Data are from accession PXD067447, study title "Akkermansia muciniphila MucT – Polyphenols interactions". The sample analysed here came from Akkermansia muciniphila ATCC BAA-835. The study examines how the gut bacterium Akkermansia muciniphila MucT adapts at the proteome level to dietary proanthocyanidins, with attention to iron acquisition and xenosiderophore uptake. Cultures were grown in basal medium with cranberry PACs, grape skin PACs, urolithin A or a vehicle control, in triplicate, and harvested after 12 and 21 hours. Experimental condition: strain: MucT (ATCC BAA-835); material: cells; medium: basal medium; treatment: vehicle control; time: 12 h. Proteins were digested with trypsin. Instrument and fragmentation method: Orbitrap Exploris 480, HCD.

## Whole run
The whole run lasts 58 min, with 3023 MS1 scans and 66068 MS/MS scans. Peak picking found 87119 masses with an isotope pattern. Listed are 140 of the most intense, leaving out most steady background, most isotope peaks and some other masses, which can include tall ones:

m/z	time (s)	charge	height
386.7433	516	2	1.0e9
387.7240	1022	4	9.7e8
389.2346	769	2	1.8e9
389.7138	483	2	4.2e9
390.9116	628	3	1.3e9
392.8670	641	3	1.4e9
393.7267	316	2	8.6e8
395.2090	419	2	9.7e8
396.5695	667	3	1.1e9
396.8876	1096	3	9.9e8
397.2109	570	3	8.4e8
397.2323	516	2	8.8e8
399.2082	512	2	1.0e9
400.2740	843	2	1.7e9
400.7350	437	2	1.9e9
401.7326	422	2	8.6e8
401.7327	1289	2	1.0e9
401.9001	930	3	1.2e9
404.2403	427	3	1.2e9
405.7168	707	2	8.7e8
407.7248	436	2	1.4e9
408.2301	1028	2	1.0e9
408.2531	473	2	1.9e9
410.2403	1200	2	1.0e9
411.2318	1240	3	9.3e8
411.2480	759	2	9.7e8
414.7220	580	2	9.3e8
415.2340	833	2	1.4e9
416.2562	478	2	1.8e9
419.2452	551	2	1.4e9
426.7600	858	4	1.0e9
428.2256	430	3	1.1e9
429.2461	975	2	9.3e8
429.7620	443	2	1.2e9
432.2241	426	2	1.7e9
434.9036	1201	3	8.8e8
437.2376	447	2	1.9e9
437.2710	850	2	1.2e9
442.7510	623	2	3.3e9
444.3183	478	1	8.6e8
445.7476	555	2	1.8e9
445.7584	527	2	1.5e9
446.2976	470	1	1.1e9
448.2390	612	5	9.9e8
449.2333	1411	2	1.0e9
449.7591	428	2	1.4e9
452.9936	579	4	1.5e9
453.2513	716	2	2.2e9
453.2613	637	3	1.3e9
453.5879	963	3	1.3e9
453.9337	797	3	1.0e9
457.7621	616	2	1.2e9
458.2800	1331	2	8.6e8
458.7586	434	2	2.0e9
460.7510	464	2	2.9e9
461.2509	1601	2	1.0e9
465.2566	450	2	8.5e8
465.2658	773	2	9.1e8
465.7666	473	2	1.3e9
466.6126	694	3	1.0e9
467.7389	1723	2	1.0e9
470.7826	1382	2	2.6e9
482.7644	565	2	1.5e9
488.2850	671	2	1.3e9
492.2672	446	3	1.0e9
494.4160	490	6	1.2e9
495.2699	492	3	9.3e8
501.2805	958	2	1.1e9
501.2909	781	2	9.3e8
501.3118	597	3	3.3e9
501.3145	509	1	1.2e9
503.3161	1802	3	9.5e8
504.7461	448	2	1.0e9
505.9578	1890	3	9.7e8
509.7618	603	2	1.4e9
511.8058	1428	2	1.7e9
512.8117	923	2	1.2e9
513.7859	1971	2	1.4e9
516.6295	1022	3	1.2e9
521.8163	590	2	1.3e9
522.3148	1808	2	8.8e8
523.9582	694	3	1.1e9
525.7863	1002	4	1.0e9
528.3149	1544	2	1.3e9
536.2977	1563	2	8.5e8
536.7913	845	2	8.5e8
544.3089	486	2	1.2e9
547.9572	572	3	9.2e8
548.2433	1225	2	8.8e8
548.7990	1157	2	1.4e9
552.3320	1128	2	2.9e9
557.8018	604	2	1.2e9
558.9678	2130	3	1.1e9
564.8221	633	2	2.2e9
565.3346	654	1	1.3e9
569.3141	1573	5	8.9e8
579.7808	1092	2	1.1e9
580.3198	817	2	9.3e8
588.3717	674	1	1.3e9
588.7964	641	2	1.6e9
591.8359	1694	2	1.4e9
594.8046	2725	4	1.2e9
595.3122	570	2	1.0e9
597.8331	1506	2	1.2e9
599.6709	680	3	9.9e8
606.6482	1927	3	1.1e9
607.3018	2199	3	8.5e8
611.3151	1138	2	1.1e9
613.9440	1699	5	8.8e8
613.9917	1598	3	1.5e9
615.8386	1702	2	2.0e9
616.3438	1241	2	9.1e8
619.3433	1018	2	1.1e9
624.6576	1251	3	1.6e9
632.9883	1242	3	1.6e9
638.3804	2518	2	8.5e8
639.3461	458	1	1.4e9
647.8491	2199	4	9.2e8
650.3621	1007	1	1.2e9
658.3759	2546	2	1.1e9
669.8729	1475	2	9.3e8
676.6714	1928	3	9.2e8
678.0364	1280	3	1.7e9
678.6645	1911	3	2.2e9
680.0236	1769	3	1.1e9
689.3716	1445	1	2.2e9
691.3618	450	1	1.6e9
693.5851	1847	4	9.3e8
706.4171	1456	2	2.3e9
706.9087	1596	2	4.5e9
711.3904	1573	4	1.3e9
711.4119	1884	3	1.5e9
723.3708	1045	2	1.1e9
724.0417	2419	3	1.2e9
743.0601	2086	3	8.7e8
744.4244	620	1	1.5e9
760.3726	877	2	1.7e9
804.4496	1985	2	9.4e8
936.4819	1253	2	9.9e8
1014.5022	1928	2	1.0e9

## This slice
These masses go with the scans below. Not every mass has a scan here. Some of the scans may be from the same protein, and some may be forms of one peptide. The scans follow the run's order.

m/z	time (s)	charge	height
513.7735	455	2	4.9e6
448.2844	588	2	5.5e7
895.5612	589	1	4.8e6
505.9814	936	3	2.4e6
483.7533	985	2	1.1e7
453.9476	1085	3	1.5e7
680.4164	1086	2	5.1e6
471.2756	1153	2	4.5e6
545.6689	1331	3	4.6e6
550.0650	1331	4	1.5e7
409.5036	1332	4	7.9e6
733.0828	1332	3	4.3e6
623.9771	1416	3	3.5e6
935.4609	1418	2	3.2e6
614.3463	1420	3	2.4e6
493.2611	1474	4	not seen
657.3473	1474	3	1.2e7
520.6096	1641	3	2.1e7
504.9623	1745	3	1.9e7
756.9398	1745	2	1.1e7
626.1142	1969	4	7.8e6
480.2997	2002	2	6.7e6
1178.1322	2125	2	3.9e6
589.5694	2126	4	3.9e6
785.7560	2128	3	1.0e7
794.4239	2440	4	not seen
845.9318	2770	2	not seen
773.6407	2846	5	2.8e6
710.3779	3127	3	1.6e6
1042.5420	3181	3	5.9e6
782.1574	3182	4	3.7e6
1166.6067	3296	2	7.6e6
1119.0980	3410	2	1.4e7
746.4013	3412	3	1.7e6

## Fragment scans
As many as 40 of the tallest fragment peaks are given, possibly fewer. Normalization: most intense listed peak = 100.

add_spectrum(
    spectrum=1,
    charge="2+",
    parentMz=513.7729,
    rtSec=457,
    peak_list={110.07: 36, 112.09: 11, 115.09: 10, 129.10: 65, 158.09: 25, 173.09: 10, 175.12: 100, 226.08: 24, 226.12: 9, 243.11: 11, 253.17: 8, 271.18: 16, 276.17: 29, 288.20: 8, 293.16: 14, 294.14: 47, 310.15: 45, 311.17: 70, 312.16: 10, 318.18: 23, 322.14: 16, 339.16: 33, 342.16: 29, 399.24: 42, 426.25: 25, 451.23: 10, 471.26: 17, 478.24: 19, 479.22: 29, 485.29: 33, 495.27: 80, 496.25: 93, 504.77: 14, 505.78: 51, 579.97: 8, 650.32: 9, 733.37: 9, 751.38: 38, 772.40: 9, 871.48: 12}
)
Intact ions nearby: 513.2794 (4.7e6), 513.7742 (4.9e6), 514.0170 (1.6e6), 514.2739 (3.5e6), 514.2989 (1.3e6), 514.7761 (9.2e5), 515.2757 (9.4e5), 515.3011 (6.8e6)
Proposed peptide: FKTMKDTR
Confidence in the match: firm
Other contenders: none in contention
Fragment ions: y1 = 175.12, y5 = 650.32, b2 = 276.17, b6 = 751.38, y1-NH3 = 158.09, b6-H2O = 733.37, precursor-H2O²⁺ = 504.77, immonium R-NH3 = 112.09

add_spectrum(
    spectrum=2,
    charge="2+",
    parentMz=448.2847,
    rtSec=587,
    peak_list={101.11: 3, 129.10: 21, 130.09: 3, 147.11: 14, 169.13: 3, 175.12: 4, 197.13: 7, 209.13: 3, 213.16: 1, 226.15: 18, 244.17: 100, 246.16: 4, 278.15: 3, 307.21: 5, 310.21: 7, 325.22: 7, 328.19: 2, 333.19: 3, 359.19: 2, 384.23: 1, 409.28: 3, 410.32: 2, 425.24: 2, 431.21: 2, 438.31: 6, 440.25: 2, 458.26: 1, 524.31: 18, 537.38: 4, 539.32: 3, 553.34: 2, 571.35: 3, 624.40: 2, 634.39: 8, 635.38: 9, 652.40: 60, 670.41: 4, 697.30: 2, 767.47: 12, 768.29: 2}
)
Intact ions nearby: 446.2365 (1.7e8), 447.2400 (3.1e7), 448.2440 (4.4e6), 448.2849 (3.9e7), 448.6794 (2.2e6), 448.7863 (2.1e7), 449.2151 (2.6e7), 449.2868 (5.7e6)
Proposed peptide: KPVIVDPK
Confidence in the match: firm
Other contenders: none in contention
Fragment ions: y1 = 147.11, y2 = 244.17, y3 = 359.19, y4 = 458.26, y5 = 571.35, y6 = 670.41, y7 = 767.47, y7²⁺ = 384.23, b2 = 226.15, b3 = 325.22, b4 = 438.31, b5 = 537.38, b6 = 652.40, y1-H2O = 129.10, y1-NH3 = 130.09, y4-H2O = 440.25, y5-H2O = 553.34, b2-NH3 = 209.13, b3-H2O = 307.21, b6-H2O = 634.39, b6-NH3 = 635.38, a1 = 101.11, a6 = 624.40, internal PV-CO = 169.13, internal PV = 197.13, internal VI = 213.16, internal PVI = 310.21, internal IVD = 328.19, internal PVIV = 409.28, internal IVDP = 425.24, internal PVIVD = 524.31

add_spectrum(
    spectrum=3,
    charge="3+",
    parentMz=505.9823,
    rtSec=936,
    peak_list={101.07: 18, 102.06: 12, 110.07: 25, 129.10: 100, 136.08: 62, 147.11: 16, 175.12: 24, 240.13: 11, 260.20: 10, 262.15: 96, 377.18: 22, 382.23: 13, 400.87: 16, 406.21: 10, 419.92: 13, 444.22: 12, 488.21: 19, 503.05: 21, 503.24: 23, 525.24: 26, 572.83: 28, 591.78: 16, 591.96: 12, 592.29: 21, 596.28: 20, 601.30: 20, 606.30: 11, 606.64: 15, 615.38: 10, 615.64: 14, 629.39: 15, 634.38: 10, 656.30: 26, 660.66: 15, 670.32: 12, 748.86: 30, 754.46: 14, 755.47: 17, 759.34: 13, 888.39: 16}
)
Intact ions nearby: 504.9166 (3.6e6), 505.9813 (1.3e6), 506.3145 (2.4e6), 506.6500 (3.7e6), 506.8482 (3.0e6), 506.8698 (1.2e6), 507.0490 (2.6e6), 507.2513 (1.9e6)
Proposed peptide: RIGHGLKPFHIIK
Confidence in the match: good
Other contenders: none in contention
Fragment ions: y1 = 147.11, y2 = 260.20, y6 = 754.46, b6 = 634.38, y1-H2O = 129.10, immonium H = 110.07

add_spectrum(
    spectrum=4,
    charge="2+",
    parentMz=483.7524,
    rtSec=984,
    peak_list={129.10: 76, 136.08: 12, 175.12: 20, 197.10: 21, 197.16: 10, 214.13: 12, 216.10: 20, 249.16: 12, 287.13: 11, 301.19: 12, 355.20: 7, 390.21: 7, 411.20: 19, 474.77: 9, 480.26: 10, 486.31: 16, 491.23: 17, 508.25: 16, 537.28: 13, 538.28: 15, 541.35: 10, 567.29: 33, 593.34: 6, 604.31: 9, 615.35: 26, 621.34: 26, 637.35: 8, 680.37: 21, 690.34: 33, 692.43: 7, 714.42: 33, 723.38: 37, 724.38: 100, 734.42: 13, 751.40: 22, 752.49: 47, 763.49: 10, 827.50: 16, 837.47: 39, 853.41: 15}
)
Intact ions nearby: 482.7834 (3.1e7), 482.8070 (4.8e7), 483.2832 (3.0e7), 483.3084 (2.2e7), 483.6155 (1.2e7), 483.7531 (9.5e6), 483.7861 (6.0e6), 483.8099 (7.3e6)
Proposed peptide: TNALSYAAR
Confidence in the match: firm
Other contenders: none in contention
Fragment ions: y1 = 175.12, y4 = 480.26, y5 = 567.29, y6 = 680.37, b2 = 216.10, b3 = 287.13, immonium Y = 136.08

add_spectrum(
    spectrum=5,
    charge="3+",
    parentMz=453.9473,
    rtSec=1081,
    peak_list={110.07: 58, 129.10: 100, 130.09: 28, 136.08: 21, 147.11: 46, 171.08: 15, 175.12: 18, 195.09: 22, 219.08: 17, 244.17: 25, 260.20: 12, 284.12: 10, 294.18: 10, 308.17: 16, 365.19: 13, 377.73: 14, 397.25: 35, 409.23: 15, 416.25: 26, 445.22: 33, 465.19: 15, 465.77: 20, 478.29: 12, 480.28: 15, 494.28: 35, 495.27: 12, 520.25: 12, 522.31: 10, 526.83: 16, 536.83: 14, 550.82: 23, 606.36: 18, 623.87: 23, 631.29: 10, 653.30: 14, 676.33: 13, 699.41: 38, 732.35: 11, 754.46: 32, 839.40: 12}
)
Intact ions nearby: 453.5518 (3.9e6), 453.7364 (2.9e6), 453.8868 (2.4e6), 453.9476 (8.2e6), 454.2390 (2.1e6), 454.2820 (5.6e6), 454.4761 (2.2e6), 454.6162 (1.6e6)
Against scan 3, this peptide measures about 156.11 Da lighter. The peaks in common include that scan's y1, y2 and y6.
Proposed peptide: IGHGLKPFHIIK
Confidence in the match: firm
Other contenders: none in contention
Fragment ions: y1 = 147.11, y2 = 260.20, y6 = 754.46, y6²⁺ = 377.73, y9²⁺ = 526.83, y10³⁺ = 397.25, y11²⁺ = 623.87, b3 = 308.17, b4 = 365.19, b9²⁺ = 494.28, b10²⁺ = 550.82, y1-H2O = 129.10, y1-NH3 = 130.09, internal PFHI = 495.27, immonium H = 110.07

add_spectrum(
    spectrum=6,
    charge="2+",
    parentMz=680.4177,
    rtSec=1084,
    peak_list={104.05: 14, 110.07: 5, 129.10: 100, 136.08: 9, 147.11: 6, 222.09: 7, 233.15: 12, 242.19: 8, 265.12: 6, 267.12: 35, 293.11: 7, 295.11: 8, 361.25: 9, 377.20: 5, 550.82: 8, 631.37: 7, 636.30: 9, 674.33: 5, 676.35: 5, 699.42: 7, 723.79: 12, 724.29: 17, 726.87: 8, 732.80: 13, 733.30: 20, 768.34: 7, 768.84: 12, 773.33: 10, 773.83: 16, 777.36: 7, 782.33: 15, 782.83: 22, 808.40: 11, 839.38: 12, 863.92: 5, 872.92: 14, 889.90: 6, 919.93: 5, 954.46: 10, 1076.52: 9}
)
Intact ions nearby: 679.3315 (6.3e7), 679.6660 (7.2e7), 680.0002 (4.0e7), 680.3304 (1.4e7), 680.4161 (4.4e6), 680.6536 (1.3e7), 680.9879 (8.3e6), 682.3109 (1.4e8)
Proposed peptide: IGHGLKPFHIIK
Confidence in the match: tentative
Other contenders: none in contention
Fragment ions: y1 = 147.11, b10²⁺ = 550.82, y1-H2O = 129.10, y2-H2O = 242.19, immonium H = 110.07

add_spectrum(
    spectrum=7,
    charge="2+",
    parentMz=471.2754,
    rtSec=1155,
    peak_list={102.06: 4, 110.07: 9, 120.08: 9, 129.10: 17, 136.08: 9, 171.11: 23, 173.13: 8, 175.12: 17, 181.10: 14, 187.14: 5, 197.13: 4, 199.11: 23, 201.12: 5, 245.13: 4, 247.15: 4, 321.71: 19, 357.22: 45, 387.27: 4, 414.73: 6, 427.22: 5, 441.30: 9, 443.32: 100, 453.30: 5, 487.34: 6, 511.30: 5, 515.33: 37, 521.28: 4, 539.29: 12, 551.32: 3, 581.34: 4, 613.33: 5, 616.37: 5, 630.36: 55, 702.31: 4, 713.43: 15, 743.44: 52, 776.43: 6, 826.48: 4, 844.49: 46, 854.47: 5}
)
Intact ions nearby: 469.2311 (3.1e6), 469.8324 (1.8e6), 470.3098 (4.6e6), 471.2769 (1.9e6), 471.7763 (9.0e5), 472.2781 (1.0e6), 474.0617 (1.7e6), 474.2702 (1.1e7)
Proposed peptide: DLPTK[+42.0106]GLR
Confidence in the match: fair
Other contenders: none in contention
Fragment ions: y1 = 175.12, y4 = 515.33, y5 = 616.37, y6 = 713.43, y6²⁺ = 357.22, b4 = 427.22, a2 = 201.12

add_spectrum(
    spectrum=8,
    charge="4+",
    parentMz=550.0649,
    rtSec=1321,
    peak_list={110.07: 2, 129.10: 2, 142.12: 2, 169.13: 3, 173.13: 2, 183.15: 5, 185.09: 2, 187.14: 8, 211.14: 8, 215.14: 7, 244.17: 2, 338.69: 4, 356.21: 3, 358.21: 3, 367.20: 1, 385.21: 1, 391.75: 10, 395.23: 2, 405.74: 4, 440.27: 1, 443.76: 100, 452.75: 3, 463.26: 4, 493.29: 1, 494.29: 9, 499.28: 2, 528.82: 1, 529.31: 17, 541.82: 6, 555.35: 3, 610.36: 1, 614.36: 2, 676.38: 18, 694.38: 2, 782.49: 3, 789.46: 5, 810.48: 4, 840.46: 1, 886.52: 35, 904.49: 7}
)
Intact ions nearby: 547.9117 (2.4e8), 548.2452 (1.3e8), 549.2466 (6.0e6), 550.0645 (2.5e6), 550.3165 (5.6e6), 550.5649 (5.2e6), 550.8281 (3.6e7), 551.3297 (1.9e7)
Proposed peptide: SIRKEPVPSLSVPDHPLTPK
Confidence in the match: good
Other contenders: none in contention
Fragment ions: y2 = 244.17, y5 = 555.35, y8 = 904.49, y8²⁺ = 452.75, y13²⁺ = 694.38, y13³⁺ = 463.26, b5 = 614.36, b6²⁺ = 356.21, b7 = 810.48, b7²⁺ = 405.74, y1-H2O = 129.10, a2 = 173.13, a7 = 782.49, immonium H = 110.07
Further peaks fit a co-eluting peptide: LTPLFPKER (2+, m/z 550.83): b2 = 215.14, y4 = 529.31, y5 = 676.38, y6 = 789.46, y7 = 886.52

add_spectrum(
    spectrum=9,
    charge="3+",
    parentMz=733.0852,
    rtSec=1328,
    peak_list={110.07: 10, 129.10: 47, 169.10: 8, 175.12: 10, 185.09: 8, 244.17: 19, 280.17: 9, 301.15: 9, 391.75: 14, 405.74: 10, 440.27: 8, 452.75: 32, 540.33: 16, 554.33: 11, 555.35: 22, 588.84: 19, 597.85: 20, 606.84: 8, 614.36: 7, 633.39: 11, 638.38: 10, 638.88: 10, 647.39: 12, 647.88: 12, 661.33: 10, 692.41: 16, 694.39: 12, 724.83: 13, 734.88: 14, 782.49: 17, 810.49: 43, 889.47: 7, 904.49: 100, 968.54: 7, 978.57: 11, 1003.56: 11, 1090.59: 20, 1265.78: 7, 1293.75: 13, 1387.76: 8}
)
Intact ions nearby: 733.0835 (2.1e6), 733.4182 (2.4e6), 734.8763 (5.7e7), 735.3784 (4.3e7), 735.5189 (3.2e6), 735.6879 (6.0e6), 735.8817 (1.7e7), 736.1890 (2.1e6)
Same neutral mass as scan 8, at another charge and at about the same time. Shared peaks include scan 8's b7, b7²⁺, y2, y5, y8, y8²⁺ and y13²⁺.
Proposed peptide: SIRKEPVPSLSVPDHPLTPK
Confidence in the match: good
Other contenders: none in contention
Fragment ions: y2 = 244.17, y5 = 555.35, y6 = 692.41, y8 = 904.49, y8²⁺ = 452.75, y9 = 1003.56, y10 = 1090.59, y13 = 1387.76, y13²⁺ = 694.39, b7 = 810.49, b7²⁺ = 405.74, b10²⁺ = 554.33, b11²⁺ = 597.85, b12 = 1293.75, y1-H2O = 129.10, b11-H2O²⁺ = 588.84, b12-H2O²⁺ = 638.38, b18-H2O²⁺ = 968.54, a7 = 782.49, internal PS = 185.09, immonium H = 110.07, b12-H2O²⁺+i = 638.88

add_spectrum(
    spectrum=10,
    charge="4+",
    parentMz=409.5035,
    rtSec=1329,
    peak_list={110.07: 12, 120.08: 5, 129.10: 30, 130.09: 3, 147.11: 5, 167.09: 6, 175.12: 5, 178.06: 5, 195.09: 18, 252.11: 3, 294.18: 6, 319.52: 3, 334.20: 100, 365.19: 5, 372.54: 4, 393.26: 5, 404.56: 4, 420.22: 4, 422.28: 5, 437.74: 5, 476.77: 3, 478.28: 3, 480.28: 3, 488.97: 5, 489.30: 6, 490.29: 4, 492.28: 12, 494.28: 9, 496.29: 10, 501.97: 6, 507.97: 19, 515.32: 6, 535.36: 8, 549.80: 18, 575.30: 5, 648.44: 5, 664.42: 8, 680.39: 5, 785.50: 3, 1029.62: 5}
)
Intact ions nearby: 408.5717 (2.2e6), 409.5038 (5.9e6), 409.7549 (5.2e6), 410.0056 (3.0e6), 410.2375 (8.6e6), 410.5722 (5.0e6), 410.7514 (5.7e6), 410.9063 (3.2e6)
Relative to scan 5, this peptide measures about 275.16 Da heavier. Recurring here: that scan's b4, b9²⁺ and y1. Shifted by that mass, divided by the ion's charge: that scan's y2 to 535.36 (y4 here), y6 to 1029.62 (y8 here), y6²⁺ to 515.32 (y8²⁺ here), y9²⁺ to 664.42 (y11²⁺ here), y10³⁺ to 488.97 (y12³⁺ here).
Proposed peptide: IGHGLKPFHIIKFK
Confidence in the match: firm
Other contenders: none in contention
Fragment ions: y1 = 147.11, y2 = 294.18, y3 = 422.28, y4 = 535.36, y5 = 648.44, y6 = 785.50, y6²⁺ = 393.26, y8 = 1029.62, y8²⁺ = 515.32, y11²⁺ = 664.42, y12³⁺ = 488.97, y13³⁺ = 507.97, b4 = 365.19, b5 = 478.28, b9²⁺ = 494.28, y1-H2O = 129.10, y1-NH3 = 130.09, internal GHG = 252.11, immonium H = 110.07, immonium F = 120.08, y12³⁺+i = 489.30

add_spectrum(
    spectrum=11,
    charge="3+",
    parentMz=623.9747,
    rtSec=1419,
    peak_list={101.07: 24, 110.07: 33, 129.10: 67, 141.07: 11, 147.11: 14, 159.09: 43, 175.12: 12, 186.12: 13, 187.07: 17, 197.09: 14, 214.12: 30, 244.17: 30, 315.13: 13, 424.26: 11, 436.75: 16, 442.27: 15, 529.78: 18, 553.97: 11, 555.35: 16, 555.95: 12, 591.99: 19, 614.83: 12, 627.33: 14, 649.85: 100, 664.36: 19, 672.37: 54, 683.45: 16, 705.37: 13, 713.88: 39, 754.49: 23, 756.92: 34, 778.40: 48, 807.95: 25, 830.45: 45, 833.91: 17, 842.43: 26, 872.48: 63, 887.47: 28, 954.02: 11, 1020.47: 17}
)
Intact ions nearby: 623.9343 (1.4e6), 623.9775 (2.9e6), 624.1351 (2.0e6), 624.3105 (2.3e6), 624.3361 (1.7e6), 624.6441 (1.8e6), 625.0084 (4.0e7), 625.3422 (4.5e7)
Proposed peptide: ADQEQPLRMEPELASR
Confidence in the match: good
Other contenders: none in contention
Fragment ions: y1 = 175.12, y6 = 672.37, y11²⁺ = 649.85, y12²⁺ = 713.88, y13²⁺ = 778.40, y14²⁺ = 842.43, b2 = 187.07, b3 = 315.13, y12-NH3²⁺ = 705.37, y14-NH3²⁺ = 833.91, internal PLRME = 627.33, immonium Q = 101.07

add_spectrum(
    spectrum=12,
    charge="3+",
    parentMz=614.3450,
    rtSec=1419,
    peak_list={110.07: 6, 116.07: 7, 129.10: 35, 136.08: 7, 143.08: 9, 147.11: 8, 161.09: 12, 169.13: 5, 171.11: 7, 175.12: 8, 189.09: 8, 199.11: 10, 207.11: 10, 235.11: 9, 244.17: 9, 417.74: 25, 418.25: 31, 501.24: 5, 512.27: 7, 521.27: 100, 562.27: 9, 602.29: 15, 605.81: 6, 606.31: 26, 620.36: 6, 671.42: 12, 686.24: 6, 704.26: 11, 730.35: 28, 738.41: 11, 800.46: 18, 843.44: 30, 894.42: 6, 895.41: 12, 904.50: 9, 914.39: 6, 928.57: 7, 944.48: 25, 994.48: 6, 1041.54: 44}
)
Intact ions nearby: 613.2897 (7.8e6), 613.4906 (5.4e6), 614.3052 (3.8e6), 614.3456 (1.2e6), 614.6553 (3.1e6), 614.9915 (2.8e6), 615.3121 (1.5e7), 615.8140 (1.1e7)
Proposed peptide: KEPVPSLSVPDHPLTPK
Confidence in the match: tentative
Other contenders: none in contention
Fragment ions: y1 = 147.11, y2 = 244.17, y8 = 904.50, y1-H2O = 129.10, immonium H = 110.07
Further peaks fit a co-eluting peptide: STPTLQTYYR (2+, m/z 615.31): y1 = 175.12, b2 = 189.09, y4 = 602.29, y5 = 730.35, y6 = 843.44, y7 = 944.48, y8 = 1041.54

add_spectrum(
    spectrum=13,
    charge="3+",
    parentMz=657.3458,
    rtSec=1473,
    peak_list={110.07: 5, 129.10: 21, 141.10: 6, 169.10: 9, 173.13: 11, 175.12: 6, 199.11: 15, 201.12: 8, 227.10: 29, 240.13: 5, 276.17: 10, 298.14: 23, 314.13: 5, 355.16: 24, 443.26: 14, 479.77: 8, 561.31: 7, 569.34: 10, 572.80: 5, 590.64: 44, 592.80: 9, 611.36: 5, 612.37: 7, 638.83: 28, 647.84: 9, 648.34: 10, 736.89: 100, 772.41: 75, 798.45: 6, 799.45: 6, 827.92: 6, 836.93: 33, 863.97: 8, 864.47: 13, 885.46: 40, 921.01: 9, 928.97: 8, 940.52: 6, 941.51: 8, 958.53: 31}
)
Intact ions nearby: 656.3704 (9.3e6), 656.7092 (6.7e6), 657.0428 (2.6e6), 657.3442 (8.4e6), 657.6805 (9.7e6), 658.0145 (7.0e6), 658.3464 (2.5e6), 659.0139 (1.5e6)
Proposed peptide: ISPEAPVPIMKMDRETR
Confidence in the match: firm
Other contenders: none in contention
Fragment ions: y1 = 175.12, y2 = 276.17, y4 = 561.31, y10²⁺ = 638.83, y12²⁺ = 736.89, y13²⁺ = 772.41, y14²⁺ = 836.93, y15²⁺ = 885.46, y15³⁺ = 590.64, y16²⁺ = 928.97, b2 = 201.12, y14-H2O²⁺ = 827.92, a2 = 173.13, internal AP-CO = 141.10, internal AP = 169.10, internal PE-CO = 199.11, internal PE = 227.10, internal PEA = 298.14, internal SPE = 314.13

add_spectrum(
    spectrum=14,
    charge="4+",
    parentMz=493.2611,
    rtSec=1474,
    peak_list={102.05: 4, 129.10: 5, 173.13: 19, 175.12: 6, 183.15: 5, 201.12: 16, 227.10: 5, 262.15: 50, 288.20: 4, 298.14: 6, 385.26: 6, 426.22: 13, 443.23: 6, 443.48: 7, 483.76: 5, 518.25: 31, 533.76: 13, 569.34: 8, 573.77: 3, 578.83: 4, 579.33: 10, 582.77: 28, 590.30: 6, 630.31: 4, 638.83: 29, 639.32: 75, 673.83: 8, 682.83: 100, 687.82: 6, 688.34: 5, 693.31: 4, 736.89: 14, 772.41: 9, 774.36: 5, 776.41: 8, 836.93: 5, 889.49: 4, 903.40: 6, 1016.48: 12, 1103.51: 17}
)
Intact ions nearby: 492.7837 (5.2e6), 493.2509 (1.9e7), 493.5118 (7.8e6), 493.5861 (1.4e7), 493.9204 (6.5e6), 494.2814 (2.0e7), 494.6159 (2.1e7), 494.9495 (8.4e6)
Same neutral mass as scan 13, at another charge and at about the same time. Shared peaks include that scan's b2, y1, y10²⁺, y12²⁺, y13²⁺ and y14²⁺.
Proposed peptide: ISPEAPVPIMKMDRETR
Confidence in the match: firm
Other contenders: none in contention
Fragment ions: y1 = 175.12, y8²⁺ = 533.76, y9²⁺ = 590.30, y10²⁺ = 638.83, y10³⁺ = 426.22, y12²⁺ = 736.89, y13²⁺ = 772.41, y14²⁺ = 836.93, y15⁴⁺ = 443.23, b2 = 201.12, y10-NH3²⁺ = 630.31, a2 = 173.13, internal PEA = 298.14, immonium E = 102.05, y15⁴⁺+i = 443.48

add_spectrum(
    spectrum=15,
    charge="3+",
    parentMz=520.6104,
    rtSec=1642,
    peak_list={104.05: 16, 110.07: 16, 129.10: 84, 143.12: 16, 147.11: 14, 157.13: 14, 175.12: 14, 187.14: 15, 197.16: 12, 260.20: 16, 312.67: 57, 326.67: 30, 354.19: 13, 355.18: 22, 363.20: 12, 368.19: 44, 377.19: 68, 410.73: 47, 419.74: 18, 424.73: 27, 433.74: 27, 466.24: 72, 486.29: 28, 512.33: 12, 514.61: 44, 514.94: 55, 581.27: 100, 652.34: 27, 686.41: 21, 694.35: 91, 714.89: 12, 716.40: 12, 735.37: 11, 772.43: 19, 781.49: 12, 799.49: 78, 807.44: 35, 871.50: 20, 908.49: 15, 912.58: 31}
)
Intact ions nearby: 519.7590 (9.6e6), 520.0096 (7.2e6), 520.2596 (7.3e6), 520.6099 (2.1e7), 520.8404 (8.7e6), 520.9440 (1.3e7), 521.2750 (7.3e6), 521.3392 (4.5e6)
Proposed peptide: MNRLHTLIDGFSR
Confidence in the match: firm
Other contenders: none in contention
Fragment ions: y1 = 175.12, y4 = 466.24, y5 = 581.27, y6 = 694.35, y7 = 807.44, y8 = 908.49, y12²⁺ = 714.89, b5 = 652.34, b5²⁺ = 326.67, b6²⁺ = 377.19, b7²⁺ = 433.74, b6-H2O = 735.37, b6-H2O²⁺ = 368.19, b7-H2O²⁺ = 424.73, precursor-H2O³⁺ = 514.61, immonium M = 104.05, immonium H = 110.07, precursor-H2O³⁺+i = 514.94
Further peaks fit a co-eluting peptide: KILSLPELK (2+, m/z 520.84): y1 = 147.11, y2 = 260.20, y4 = 486.29, y6 = 686.41, b7 = 781.49, y7 = 799.49, y8 = 912.58

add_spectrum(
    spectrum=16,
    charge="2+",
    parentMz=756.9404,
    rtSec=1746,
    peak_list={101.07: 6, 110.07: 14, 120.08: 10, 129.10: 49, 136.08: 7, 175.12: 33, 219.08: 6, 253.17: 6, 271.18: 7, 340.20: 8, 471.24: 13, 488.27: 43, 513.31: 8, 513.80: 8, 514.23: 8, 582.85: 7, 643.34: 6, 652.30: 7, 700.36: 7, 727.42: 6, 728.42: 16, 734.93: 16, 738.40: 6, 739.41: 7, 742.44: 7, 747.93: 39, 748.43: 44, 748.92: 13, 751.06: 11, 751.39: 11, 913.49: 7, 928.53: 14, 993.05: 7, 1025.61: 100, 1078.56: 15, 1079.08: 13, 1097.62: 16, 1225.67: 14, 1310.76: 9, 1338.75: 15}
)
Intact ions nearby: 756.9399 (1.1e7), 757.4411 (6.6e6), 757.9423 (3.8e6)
Proposed peptide: MSLRPGITGLAQIR
Confidence in the match: firm
Other contenders: none in contention
Fragment ions: y1 = 175.12, y10 = 1025.61, y10²⁺ = 513.31, b2 = 219.08, b4 = 488.27, b9 = 913.49, b11 = 1097.62, b12 = 1225.67, b13 = 1338.75, y2-NH3 = 271.18, y11-NH3²⁺ = 582.85, b4-NH3 = 471.24, b7-NH3 = 738.40, a13 = 1310.76, precursor-H2O²⁺ = 747.93, precursor-NH3²⁺ = 748.43, immonium Q = 101.07

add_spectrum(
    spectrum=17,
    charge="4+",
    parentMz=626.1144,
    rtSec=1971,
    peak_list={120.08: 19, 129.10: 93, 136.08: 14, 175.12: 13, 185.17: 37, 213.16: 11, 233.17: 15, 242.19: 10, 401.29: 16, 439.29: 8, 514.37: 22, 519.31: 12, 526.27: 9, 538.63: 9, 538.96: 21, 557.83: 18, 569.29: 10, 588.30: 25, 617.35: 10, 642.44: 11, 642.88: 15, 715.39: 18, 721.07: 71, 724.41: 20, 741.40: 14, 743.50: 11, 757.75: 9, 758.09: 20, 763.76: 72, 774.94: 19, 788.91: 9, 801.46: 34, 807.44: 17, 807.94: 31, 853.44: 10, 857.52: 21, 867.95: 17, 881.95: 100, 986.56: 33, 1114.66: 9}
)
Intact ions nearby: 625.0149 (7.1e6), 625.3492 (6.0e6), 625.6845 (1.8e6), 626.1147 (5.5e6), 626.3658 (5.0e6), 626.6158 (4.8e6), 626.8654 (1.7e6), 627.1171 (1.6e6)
Proposed peptide: VLKPRDLMTYGLKENTQLILR
Confidence in the match: firm
Other contenders: none in contention
Fragment ions: y1 = 175.12, y3 = 401.29, y4 = 514.37, y5 = 642.44, y7 = 857.52, y8 = 986.56, y9 = 1114.66, y9²⁺ = 557.83, y11²⁺ = 642.88, y12²⁺ = 724.41, y13²⁺ = 774.94, y18³⁺ = 721.07, y19³⁺ = 763.76, y20³⁺ = 801.46, b2 = 213.16, a2 = 185.17, internal LK = 242.19, immonium Y = 136.08

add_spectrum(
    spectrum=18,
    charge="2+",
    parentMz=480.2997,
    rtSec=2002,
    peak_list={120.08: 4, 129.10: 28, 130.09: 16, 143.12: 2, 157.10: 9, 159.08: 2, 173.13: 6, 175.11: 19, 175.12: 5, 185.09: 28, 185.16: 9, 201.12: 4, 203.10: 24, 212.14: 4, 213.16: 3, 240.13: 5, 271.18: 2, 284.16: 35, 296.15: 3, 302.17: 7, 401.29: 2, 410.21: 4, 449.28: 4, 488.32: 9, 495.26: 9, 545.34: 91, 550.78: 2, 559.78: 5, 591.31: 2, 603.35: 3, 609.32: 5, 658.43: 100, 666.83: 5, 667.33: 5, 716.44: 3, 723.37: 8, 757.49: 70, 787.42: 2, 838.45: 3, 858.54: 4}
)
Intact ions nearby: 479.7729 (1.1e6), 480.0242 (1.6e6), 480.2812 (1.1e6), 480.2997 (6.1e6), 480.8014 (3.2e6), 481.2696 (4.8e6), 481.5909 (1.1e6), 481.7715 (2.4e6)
Proposed peptide: TTVLGSLLR
Confidence in the match: firm
Other contenders: none in contention
Fragment ions: y3 = 401.29, y4 = 488.32, y5 = 545.34, y6 = 658.43, y7 = 757.49, y8 = 858.54, b2 = 203.10, b3 = 302.17, y2-NH3 = 271.18, b2-H2O = 185.09, b3-H2O = 284.16, a2 = 175.11, internal TV-CO = 173.13, internal VL-CO = 185.16, internal TV = 201.12, internal VL = 213.16

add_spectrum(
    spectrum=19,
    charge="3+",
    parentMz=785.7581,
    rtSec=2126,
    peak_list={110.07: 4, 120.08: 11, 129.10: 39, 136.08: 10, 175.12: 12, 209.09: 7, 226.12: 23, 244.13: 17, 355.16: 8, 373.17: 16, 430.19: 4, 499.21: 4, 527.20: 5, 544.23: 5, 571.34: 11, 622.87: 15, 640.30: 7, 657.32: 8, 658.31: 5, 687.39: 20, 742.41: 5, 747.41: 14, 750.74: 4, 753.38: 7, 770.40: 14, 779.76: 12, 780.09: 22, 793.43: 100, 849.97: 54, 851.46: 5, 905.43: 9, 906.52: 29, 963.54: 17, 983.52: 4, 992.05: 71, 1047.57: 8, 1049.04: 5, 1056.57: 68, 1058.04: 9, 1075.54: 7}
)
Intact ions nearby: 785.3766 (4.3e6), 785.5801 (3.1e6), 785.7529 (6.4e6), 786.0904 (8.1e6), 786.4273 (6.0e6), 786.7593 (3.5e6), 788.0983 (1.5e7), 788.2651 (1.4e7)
Proposed peptide: DKEGNLLPDEERTTVLGSLLR
Confidence in the match: good
Other contenders: none in contention
Fragment ions: y1 = 175.12, y11²⁺ = 622.87, y12²⁺ = 687.39, y14²⁺ = 793.43, y15²⁺ = 849.97, y16²⁺ = 906.52, y17²⁺ = 963.54, y18²⁺ = 992.05, y19²⁺ = 1056.57, y20³⁺ = 747.41, b2 = 244.13, b3 = 373.17, b4 = 430.19, b5 = 544.23, b6 = 657.32, b7 = 770.40, y19-H2O²⁺ = 1047.57, b2-H2O = 226.12, b3-H2O = 355.16, b6-NH3 = 640.30, b7-NH3 = 753.38, a7 = 742.41, precursor-H2O³⁺ = 779.76, precursor-NH3³⁺ = 780.09

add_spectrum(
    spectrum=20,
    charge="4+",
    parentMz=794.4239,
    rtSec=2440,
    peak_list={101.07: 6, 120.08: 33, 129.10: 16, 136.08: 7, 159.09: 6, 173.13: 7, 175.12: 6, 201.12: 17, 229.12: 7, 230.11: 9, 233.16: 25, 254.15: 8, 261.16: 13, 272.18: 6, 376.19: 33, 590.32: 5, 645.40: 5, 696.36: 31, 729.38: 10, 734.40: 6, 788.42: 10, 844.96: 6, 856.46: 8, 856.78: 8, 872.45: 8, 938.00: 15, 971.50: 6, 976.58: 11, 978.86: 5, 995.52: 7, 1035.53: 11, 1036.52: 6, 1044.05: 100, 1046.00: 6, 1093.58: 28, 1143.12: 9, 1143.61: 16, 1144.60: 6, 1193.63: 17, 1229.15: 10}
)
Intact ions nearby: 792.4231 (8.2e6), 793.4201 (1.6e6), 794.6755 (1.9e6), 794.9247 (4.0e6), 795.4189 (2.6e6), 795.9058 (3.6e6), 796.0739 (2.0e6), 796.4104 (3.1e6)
Proposed peptide: no confident match

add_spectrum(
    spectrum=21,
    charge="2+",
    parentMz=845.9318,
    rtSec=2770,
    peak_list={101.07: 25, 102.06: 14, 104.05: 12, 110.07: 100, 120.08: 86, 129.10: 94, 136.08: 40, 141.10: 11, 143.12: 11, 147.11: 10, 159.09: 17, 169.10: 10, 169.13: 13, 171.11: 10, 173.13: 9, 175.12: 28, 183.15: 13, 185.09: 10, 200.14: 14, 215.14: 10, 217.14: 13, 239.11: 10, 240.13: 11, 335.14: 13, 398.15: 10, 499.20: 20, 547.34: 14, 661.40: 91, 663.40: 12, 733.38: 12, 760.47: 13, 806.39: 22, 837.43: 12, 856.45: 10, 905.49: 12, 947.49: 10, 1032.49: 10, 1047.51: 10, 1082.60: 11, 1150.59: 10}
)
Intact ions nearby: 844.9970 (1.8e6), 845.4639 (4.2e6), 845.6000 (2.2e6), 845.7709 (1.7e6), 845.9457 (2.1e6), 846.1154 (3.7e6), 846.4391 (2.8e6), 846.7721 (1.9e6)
Proposed peptide: TVQVCLFANNSLEPR
Confidence in the match: speculative
Other contenders: KEEM[+15.9949]DIMVTGRPIR - speculative
More than one sequence is compatible with the scan.
Fragment ions (first sequence): y1 = 175.12, y9 = 1047.51, a2 = 173.13, precursor-NH3²⁺ = 837.43, immonium Q = 101.07, immonium E = 102.06, immonium F = 120.08

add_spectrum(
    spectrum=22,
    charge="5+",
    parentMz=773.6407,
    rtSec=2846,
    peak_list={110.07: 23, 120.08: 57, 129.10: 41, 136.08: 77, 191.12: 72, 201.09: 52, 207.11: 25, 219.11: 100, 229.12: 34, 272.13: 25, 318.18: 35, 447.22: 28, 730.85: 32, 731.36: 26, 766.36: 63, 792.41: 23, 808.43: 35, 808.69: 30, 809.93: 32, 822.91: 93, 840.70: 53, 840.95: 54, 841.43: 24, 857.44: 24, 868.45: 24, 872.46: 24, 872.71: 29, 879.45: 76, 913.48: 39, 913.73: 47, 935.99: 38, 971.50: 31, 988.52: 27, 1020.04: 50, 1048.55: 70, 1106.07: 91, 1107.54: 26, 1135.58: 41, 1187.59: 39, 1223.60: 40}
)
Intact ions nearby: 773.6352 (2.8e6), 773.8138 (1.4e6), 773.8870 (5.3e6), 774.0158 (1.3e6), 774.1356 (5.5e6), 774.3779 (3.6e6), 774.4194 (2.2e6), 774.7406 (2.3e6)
Proposed peptide: no reliable match

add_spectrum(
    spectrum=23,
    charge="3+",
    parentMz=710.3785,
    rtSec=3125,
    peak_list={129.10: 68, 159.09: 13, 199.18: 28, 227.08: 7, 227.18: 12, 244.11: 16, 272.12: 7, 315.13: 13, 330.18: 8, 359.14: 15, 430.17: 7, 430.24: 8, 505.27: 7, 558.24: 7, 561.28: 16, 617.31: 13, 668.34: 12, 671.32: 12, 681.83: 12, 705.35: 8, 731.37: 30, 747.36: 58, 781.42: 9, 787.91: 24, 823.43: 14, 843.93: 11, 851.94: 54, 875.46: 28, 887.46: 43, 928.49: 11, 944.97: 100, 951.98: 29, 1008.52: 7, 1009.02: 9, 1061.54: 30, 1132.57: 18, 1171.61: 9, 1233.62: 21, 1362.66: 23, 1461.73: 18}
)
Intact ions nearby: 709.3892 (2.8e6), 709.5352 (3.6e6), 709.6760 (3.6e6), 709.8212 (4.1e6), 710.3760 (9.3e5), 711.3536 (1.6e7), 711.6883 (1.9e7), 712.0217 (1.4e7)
Proposed peptide: ILCIGDVMLDKFLYGSVSR
Confidence in the match: firm
Other contenders: none in contention
Fragment ions: y5 = 505.27, y6 = 668.34, y7 = 781.42, y8 = 928.49, y10 = 1171.61, y15²⁺ = 843.93, y17²⁺ = 951.98, y18²⁺ = 1008.52, b2 = 227.18, b3 = 330.18, y4-H2O = 430.24, a2 = 199.18

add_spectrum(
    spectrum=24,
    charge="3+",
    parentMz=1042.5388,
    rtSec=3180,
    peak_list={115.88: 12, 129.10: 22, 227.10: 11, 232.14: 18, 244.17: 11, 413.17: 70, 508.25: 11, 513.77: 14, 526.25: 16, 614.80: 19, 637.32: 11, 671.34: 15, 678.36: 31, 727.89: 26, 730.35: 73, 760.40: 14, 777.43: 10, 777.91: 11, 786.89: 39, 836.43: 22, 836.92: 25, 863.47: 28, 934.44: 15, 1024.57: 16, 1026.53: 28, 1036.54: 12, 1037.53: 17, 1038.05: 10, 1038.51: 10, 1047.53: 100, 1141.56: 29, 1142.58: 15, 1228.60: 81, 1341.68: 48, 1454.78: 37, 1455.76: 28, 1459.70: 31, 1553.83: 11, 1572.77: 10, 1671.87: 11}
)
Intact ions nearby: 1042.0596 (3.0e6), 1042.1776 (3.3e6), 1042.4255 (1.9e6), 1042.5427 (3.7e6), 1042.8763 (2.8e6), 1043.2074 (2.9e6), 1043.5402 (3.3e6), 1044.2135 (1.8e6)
Proposed peptide: FLERVDACLPEADLVLLSDYGKGLFEGR
Confidence in the match: firm
Other contenders: none in contention
Fragment ions: y2 = 232.14, y4 = 508.25, y6 = 678.36, y8 = 863.47, y9 = 1026.53, y9²⁺ = 513.77, y10 = 1141.56, y11 = 1228.60, y11²⁺ = 614.80, y12 = 1341.68, y12²⁺ = 671.34, y13 = 1454.78, y13²⁺ = 727.89, y14 = 1553.83, y14²⁺ = 777.43, b6 = 760.40, b8 = 934.44, b9 = 1047.53, b11²⁺ = 637.32, b13 = 1459.70, b13²⁺ = 730.35, b14 = 1572.77, b14²⁺ = 786.89, b15²⁺ = 836.43, precursor-H2O³⁺ = 1036.54, internal PE = 227.10, internal PEAD = 413.17, internal PEADL = 526.25

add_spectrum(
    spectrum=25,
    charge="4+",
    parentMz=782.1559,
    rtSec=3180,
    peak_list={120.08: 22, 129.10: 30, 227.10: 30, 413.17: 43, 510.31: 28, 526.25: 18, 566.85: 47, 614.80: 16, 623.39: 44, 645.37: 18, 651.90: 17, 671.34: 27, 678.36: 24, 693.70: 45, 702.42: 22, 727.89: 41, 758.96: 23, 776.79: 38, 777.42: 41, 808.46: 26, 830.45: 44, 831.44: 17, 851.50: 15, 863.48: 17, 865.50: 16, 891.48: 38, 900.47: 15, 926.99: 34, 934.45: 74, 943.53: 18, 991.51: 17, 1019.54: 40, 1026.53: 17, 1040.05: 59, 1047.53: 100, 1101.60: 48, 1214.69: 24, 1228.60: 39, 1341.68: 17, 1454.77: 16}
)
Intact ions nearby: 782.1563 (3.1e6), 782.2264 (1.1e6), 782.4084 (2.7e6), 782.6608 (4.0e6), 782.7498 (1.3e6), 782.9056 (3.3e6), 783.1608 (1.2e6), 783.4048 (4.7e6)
The same neutral mass as scan 24, in a different charge state and at about the same time. Recurring here: scan 24's y9, y11, y11²⁺, y12, y12²⁺, y13, y13²⁺ and y14²⁺.
Proposed peptide: FLERVDACLPEADLVLLSDYGKGLFEGR
Confidence in the match: firm
Other contenders: none in contention
Fragment ions: y6 = 678.36, y8 = 863.48, y9 = 1026.53, y11 = 1228.60, y11²⁺ = 614.80, y12 = 1341.68, y12²⁺ = 671.34, y13 = 1454.77, y13²⁺ = 727.89, y14²⁺ = 777.42, y16²⁺ = 891.48, y17²⁺ = 926.99, y18²⁺ = 991.51, y19²⁺ = 1040.05, y19³⁺ = 693.70, b5 = 645.37, b7 = 831.44, b8 = 934.45, b9 = 1047.53, a9 = 1019.54, internal PE = 227.10, internal PEAD = 413.17, internal PEADL = 526.25, immonium F = 120.08

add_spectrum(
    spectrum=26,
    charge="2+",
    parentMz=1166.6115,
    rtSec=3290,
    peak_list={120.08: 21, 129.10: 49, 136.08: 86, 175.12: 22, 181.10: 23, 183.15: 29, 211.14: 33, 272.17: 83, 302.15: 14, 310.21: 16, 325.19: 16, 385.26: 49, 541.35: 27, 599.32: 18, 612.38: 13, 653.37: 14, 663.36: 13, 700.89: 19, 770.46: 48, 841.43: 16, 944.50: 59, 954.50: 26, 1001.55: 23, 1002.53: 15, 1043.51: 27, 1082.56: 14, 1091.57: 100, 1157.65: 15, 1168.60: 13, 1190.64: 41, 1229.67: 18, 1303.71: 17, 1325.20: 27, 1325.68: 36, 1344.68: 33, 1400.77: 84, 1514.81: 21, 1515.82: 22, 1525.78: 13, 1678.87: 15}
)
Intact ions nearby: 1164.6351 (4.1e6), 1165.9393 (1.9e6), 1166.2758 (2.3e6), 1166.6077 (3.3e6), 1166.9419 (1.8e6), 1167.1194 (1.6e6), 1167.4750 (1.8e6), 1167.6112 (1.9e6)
Proposed peptide: no peptide assigned

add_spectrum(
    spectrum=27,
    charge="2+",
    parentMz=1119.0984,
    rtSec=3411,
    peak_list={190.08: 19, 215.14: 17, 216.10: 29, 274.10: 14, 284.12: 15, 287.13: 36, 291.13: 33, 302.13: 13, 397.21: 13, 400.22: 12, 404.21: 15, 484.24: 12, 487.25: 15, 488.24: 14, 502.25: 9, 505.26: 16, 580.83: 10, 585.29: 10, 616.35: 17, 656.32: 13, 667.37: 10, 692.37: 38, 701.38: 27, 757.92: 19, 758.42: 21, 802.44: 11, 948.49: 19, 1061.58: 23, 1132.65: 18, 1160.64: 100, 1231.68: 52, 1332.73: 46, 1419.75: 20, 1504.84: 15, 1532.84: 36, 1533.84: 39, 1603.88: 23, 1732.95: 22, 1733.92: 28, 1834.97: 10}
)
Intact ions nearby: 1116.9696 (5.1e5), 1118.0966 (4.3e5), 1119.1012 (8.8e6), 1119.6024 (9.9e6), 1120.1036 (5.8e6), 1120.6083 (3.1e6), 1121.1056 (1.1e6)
Proposed peptide: TNALSYAARLVATSIAETLTNG
Confidence in the match: firm
Other contenders: none in contention
Fragment ions: y2 = 190.08, y3 = 291.13, y4 = 404.21, y5 = 505.26, b2 = 216.10, b3 = 287.13, b4 = 400.22, b5 = 487.25, b9 = 948.49, b10 = 1061.58, b11 = 1160.64, b11²⁺ = 580.83, b12 = 1231.68, b12²⁺ = 616.35, b13 = 1332.73, b14 = 1419.75, b15 = 1532.84, b16 = 1603.88, b16²⁺ = 802.44, y3-NH3 = 274.10, y5-NH3 = 488.24, y17-NH3 = 1733.92, b14-H2O²⁺ = 701.38, b15-H2O²⁺ = 757.92, a11 = 1132.65, a15 = 1504.84, internal TL = 215.14, internal AET-H2O = 284.12, internal AET = 302.13, b15-H2O²⁺+i = 758.42, b15+i = 1533.84

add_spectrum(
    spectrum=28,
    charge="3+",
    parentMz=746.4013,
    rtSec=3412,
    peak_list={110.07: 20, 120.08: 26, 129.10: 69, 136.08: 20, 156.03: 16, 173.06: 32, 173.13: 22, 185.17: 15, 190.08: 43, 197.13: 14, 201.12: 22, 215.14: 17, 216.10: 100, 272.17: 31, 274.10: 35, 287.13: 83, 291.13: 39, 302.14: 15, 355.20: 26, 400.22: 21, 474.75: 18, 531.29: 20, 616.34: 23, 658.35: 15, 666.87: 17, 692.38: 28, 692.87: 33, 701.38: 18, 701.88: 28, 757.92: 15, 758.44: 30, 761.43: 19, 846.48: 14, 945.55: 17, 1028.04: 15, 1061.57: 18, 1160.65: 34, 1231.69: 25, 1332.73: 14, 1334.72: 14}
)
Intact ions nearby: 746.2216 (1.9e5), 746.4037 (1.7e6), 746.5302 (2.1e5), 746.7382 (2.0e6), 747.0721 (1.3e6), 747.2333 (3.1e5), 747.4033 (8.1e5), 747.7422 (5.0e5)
Same neutral mass as scan 27, at another charge and at about the same time. Recurring here: scan 27's b4, b10, b11, b12, b12²⁺, b13, y2 and y3.
Proposed peptide: TNALSYAARLVATSIAETLTNG
Confidence in the match: good
Other contenders: none in contention
Fragment ions: y2 = 190.08, y3 = 291.13, b2 = 216.10, b3 = 287.13, b4 = 400.22, b9²⁺ = 474.75, b10 = 1061.57, b10²⁺ = 531.29, b11 = 1160.65, b12 = 1231.69, b12²⁺ = 616.34, b13 = 1332.73, b13²⁺ = 666.87, y2-NH3 = 173.06, y3-NH3 = 274.10, b13-NH3²⁺ = 658.35, b14-H2O²⁺ = 701.38, b15-H2O²⁺ = 757.92, internal LS-CO = 173.13, internal TL-H2O = 197.13, internal LS = 201.12, internal TL = 215.14, internal AET = 302.14, immonium Y = 136.08, b14-H2O²⁺+i = 701.88

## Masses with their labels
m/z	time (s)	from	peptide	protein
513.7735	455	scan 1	FKTMKDTR	Sugar transferase (B2UPB8)
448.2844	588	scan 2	KPVIVDPK	hldE
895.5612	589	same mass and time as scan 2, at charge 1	KPVIVDPK	hldE
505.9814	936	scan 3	RIGHGLKPFHIIK	Sugar transferase (B2UPB8)
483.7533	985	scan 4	TNALSYAAR	Lipopolysaccharide-assembly (A0A2N8HEZ5)
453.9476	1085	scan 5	IGHGLKPFHIIK	Sugar transferase (B2UPB8)
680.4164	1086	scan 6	IGHGLKPFHIIK (uncertain)	Sugar transferase (B2UPB8), if the peptide is right
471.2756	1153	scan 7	DLPTK[+42.0106]GLR (uncertain)	Sugar transferase (B2UPB8), if the peptide is right
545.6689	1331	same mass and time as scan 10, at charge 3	IGHGLKPFHIIKFK	Sugar transferase (B2UPB8)
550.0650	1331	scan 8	SIRKEPVPSLSVPDHPLTPK	Sugar transferase (B2UPB8)
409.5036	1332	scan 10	IGHGLKPFHIIKFK	Sugar transferase (B2UPB8)
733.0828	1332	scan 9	SIRKEPVPSLSVPDHPLTPK	Sugar transferase (B2UPB8)
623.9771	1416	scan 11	ADQEQPLRMEPELASR	hldE
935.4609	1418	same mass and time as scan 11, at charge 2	ADQEQPLRMEPELASR	hldE
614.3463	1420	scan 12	KEPVPSLSVPDHPLTPK (uncertain)	Sugar transferase (B2UPB8), if the peptide is right
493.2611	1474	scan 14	ISPEAPVPIMKMDRETR	hldE
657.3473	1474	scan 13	ISPEAPVPIMKMDRETR	hldE
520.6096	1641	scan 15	MNRLHTLIDGFSR	hldE
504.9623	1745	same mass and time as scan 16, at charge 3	MSLRPGITGLAQIR	Sugar transferase (B2UPB8)
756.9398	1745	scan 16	MSLRPGITGLAQIR	Sugar transferase (B2UPB8)
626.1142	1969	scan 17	VLKPRDLMTYGLKENTQLILR	Sugar transferase (B2UPB8)
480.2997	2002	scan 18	TTVLGSLLR	Sugar transferase (B2UPB8)
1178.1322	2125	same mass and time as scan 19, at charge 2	DKEGNLLPDEERTTVLGSLLR	Sugar transferase (B2UPB8)
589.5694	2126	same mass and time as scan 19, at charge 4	DKEGNLLPDEERTTVLGSLLR	Sugar transferase (B2UPB8)
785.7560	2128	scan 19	DKEGNLLPDEERTTVLGSLLR	Sugar transferase (B2UPB8)
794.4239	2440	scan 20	unassigned	-
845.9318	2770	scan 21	TVQVCLFANNSLEPR (only a guess)	Lipopolysaccharide-assembly (A0A2N8HEZ5), if the peptide is right
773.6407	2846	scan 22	unassigned	-
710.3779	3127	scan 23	ILCIGDVMLDKFLYGSVSR	hldE
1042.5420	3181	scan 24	FLERVDACLPEADLVLLSDYGKGLFEGR	hldE
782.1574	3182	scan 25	FLERVDACLPEADLVLLSDYGKGLFEGR	hldE
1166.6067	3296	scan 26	unassigned	-
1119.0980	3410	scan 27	TNALSYAARLVATSIAETLTNG	Lipopolysaccharide-assembly (A0A2N8HEZ5)
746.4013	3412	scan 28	TNALSYAARLVATSIAETLTNG	Lipopolysaccharide-assembly (A0A2N8HEZ5)

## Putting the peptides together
- Scans 1, 3, 5, 8, 9, 10, 16, 17, 18 and 19: 9 peptides of Sugar transferase (Amuc_2080, B2UPB8). These scans cover residues 66-107, 150-163 and 219-259 of its 282 residues. Scans 6, 7 and 12 may belong here too.
- Scans 2, 11, 13, 14, 15, 23, 24 and 25: 6 peptides of Bifunctional protein HldE (hldE, B2UNE1). These scans cover residues 1-13, 16-51, 122-165 and 179-186 of its 496 residues.
- Scans 4, 27 and 28: 2 peptides of Lipopolysaccharide-assembly (CXU22_03130, A0A2N8HEZ5). These scans cover residues 150-171 of its 171 residues. Scan 21 may belong here too.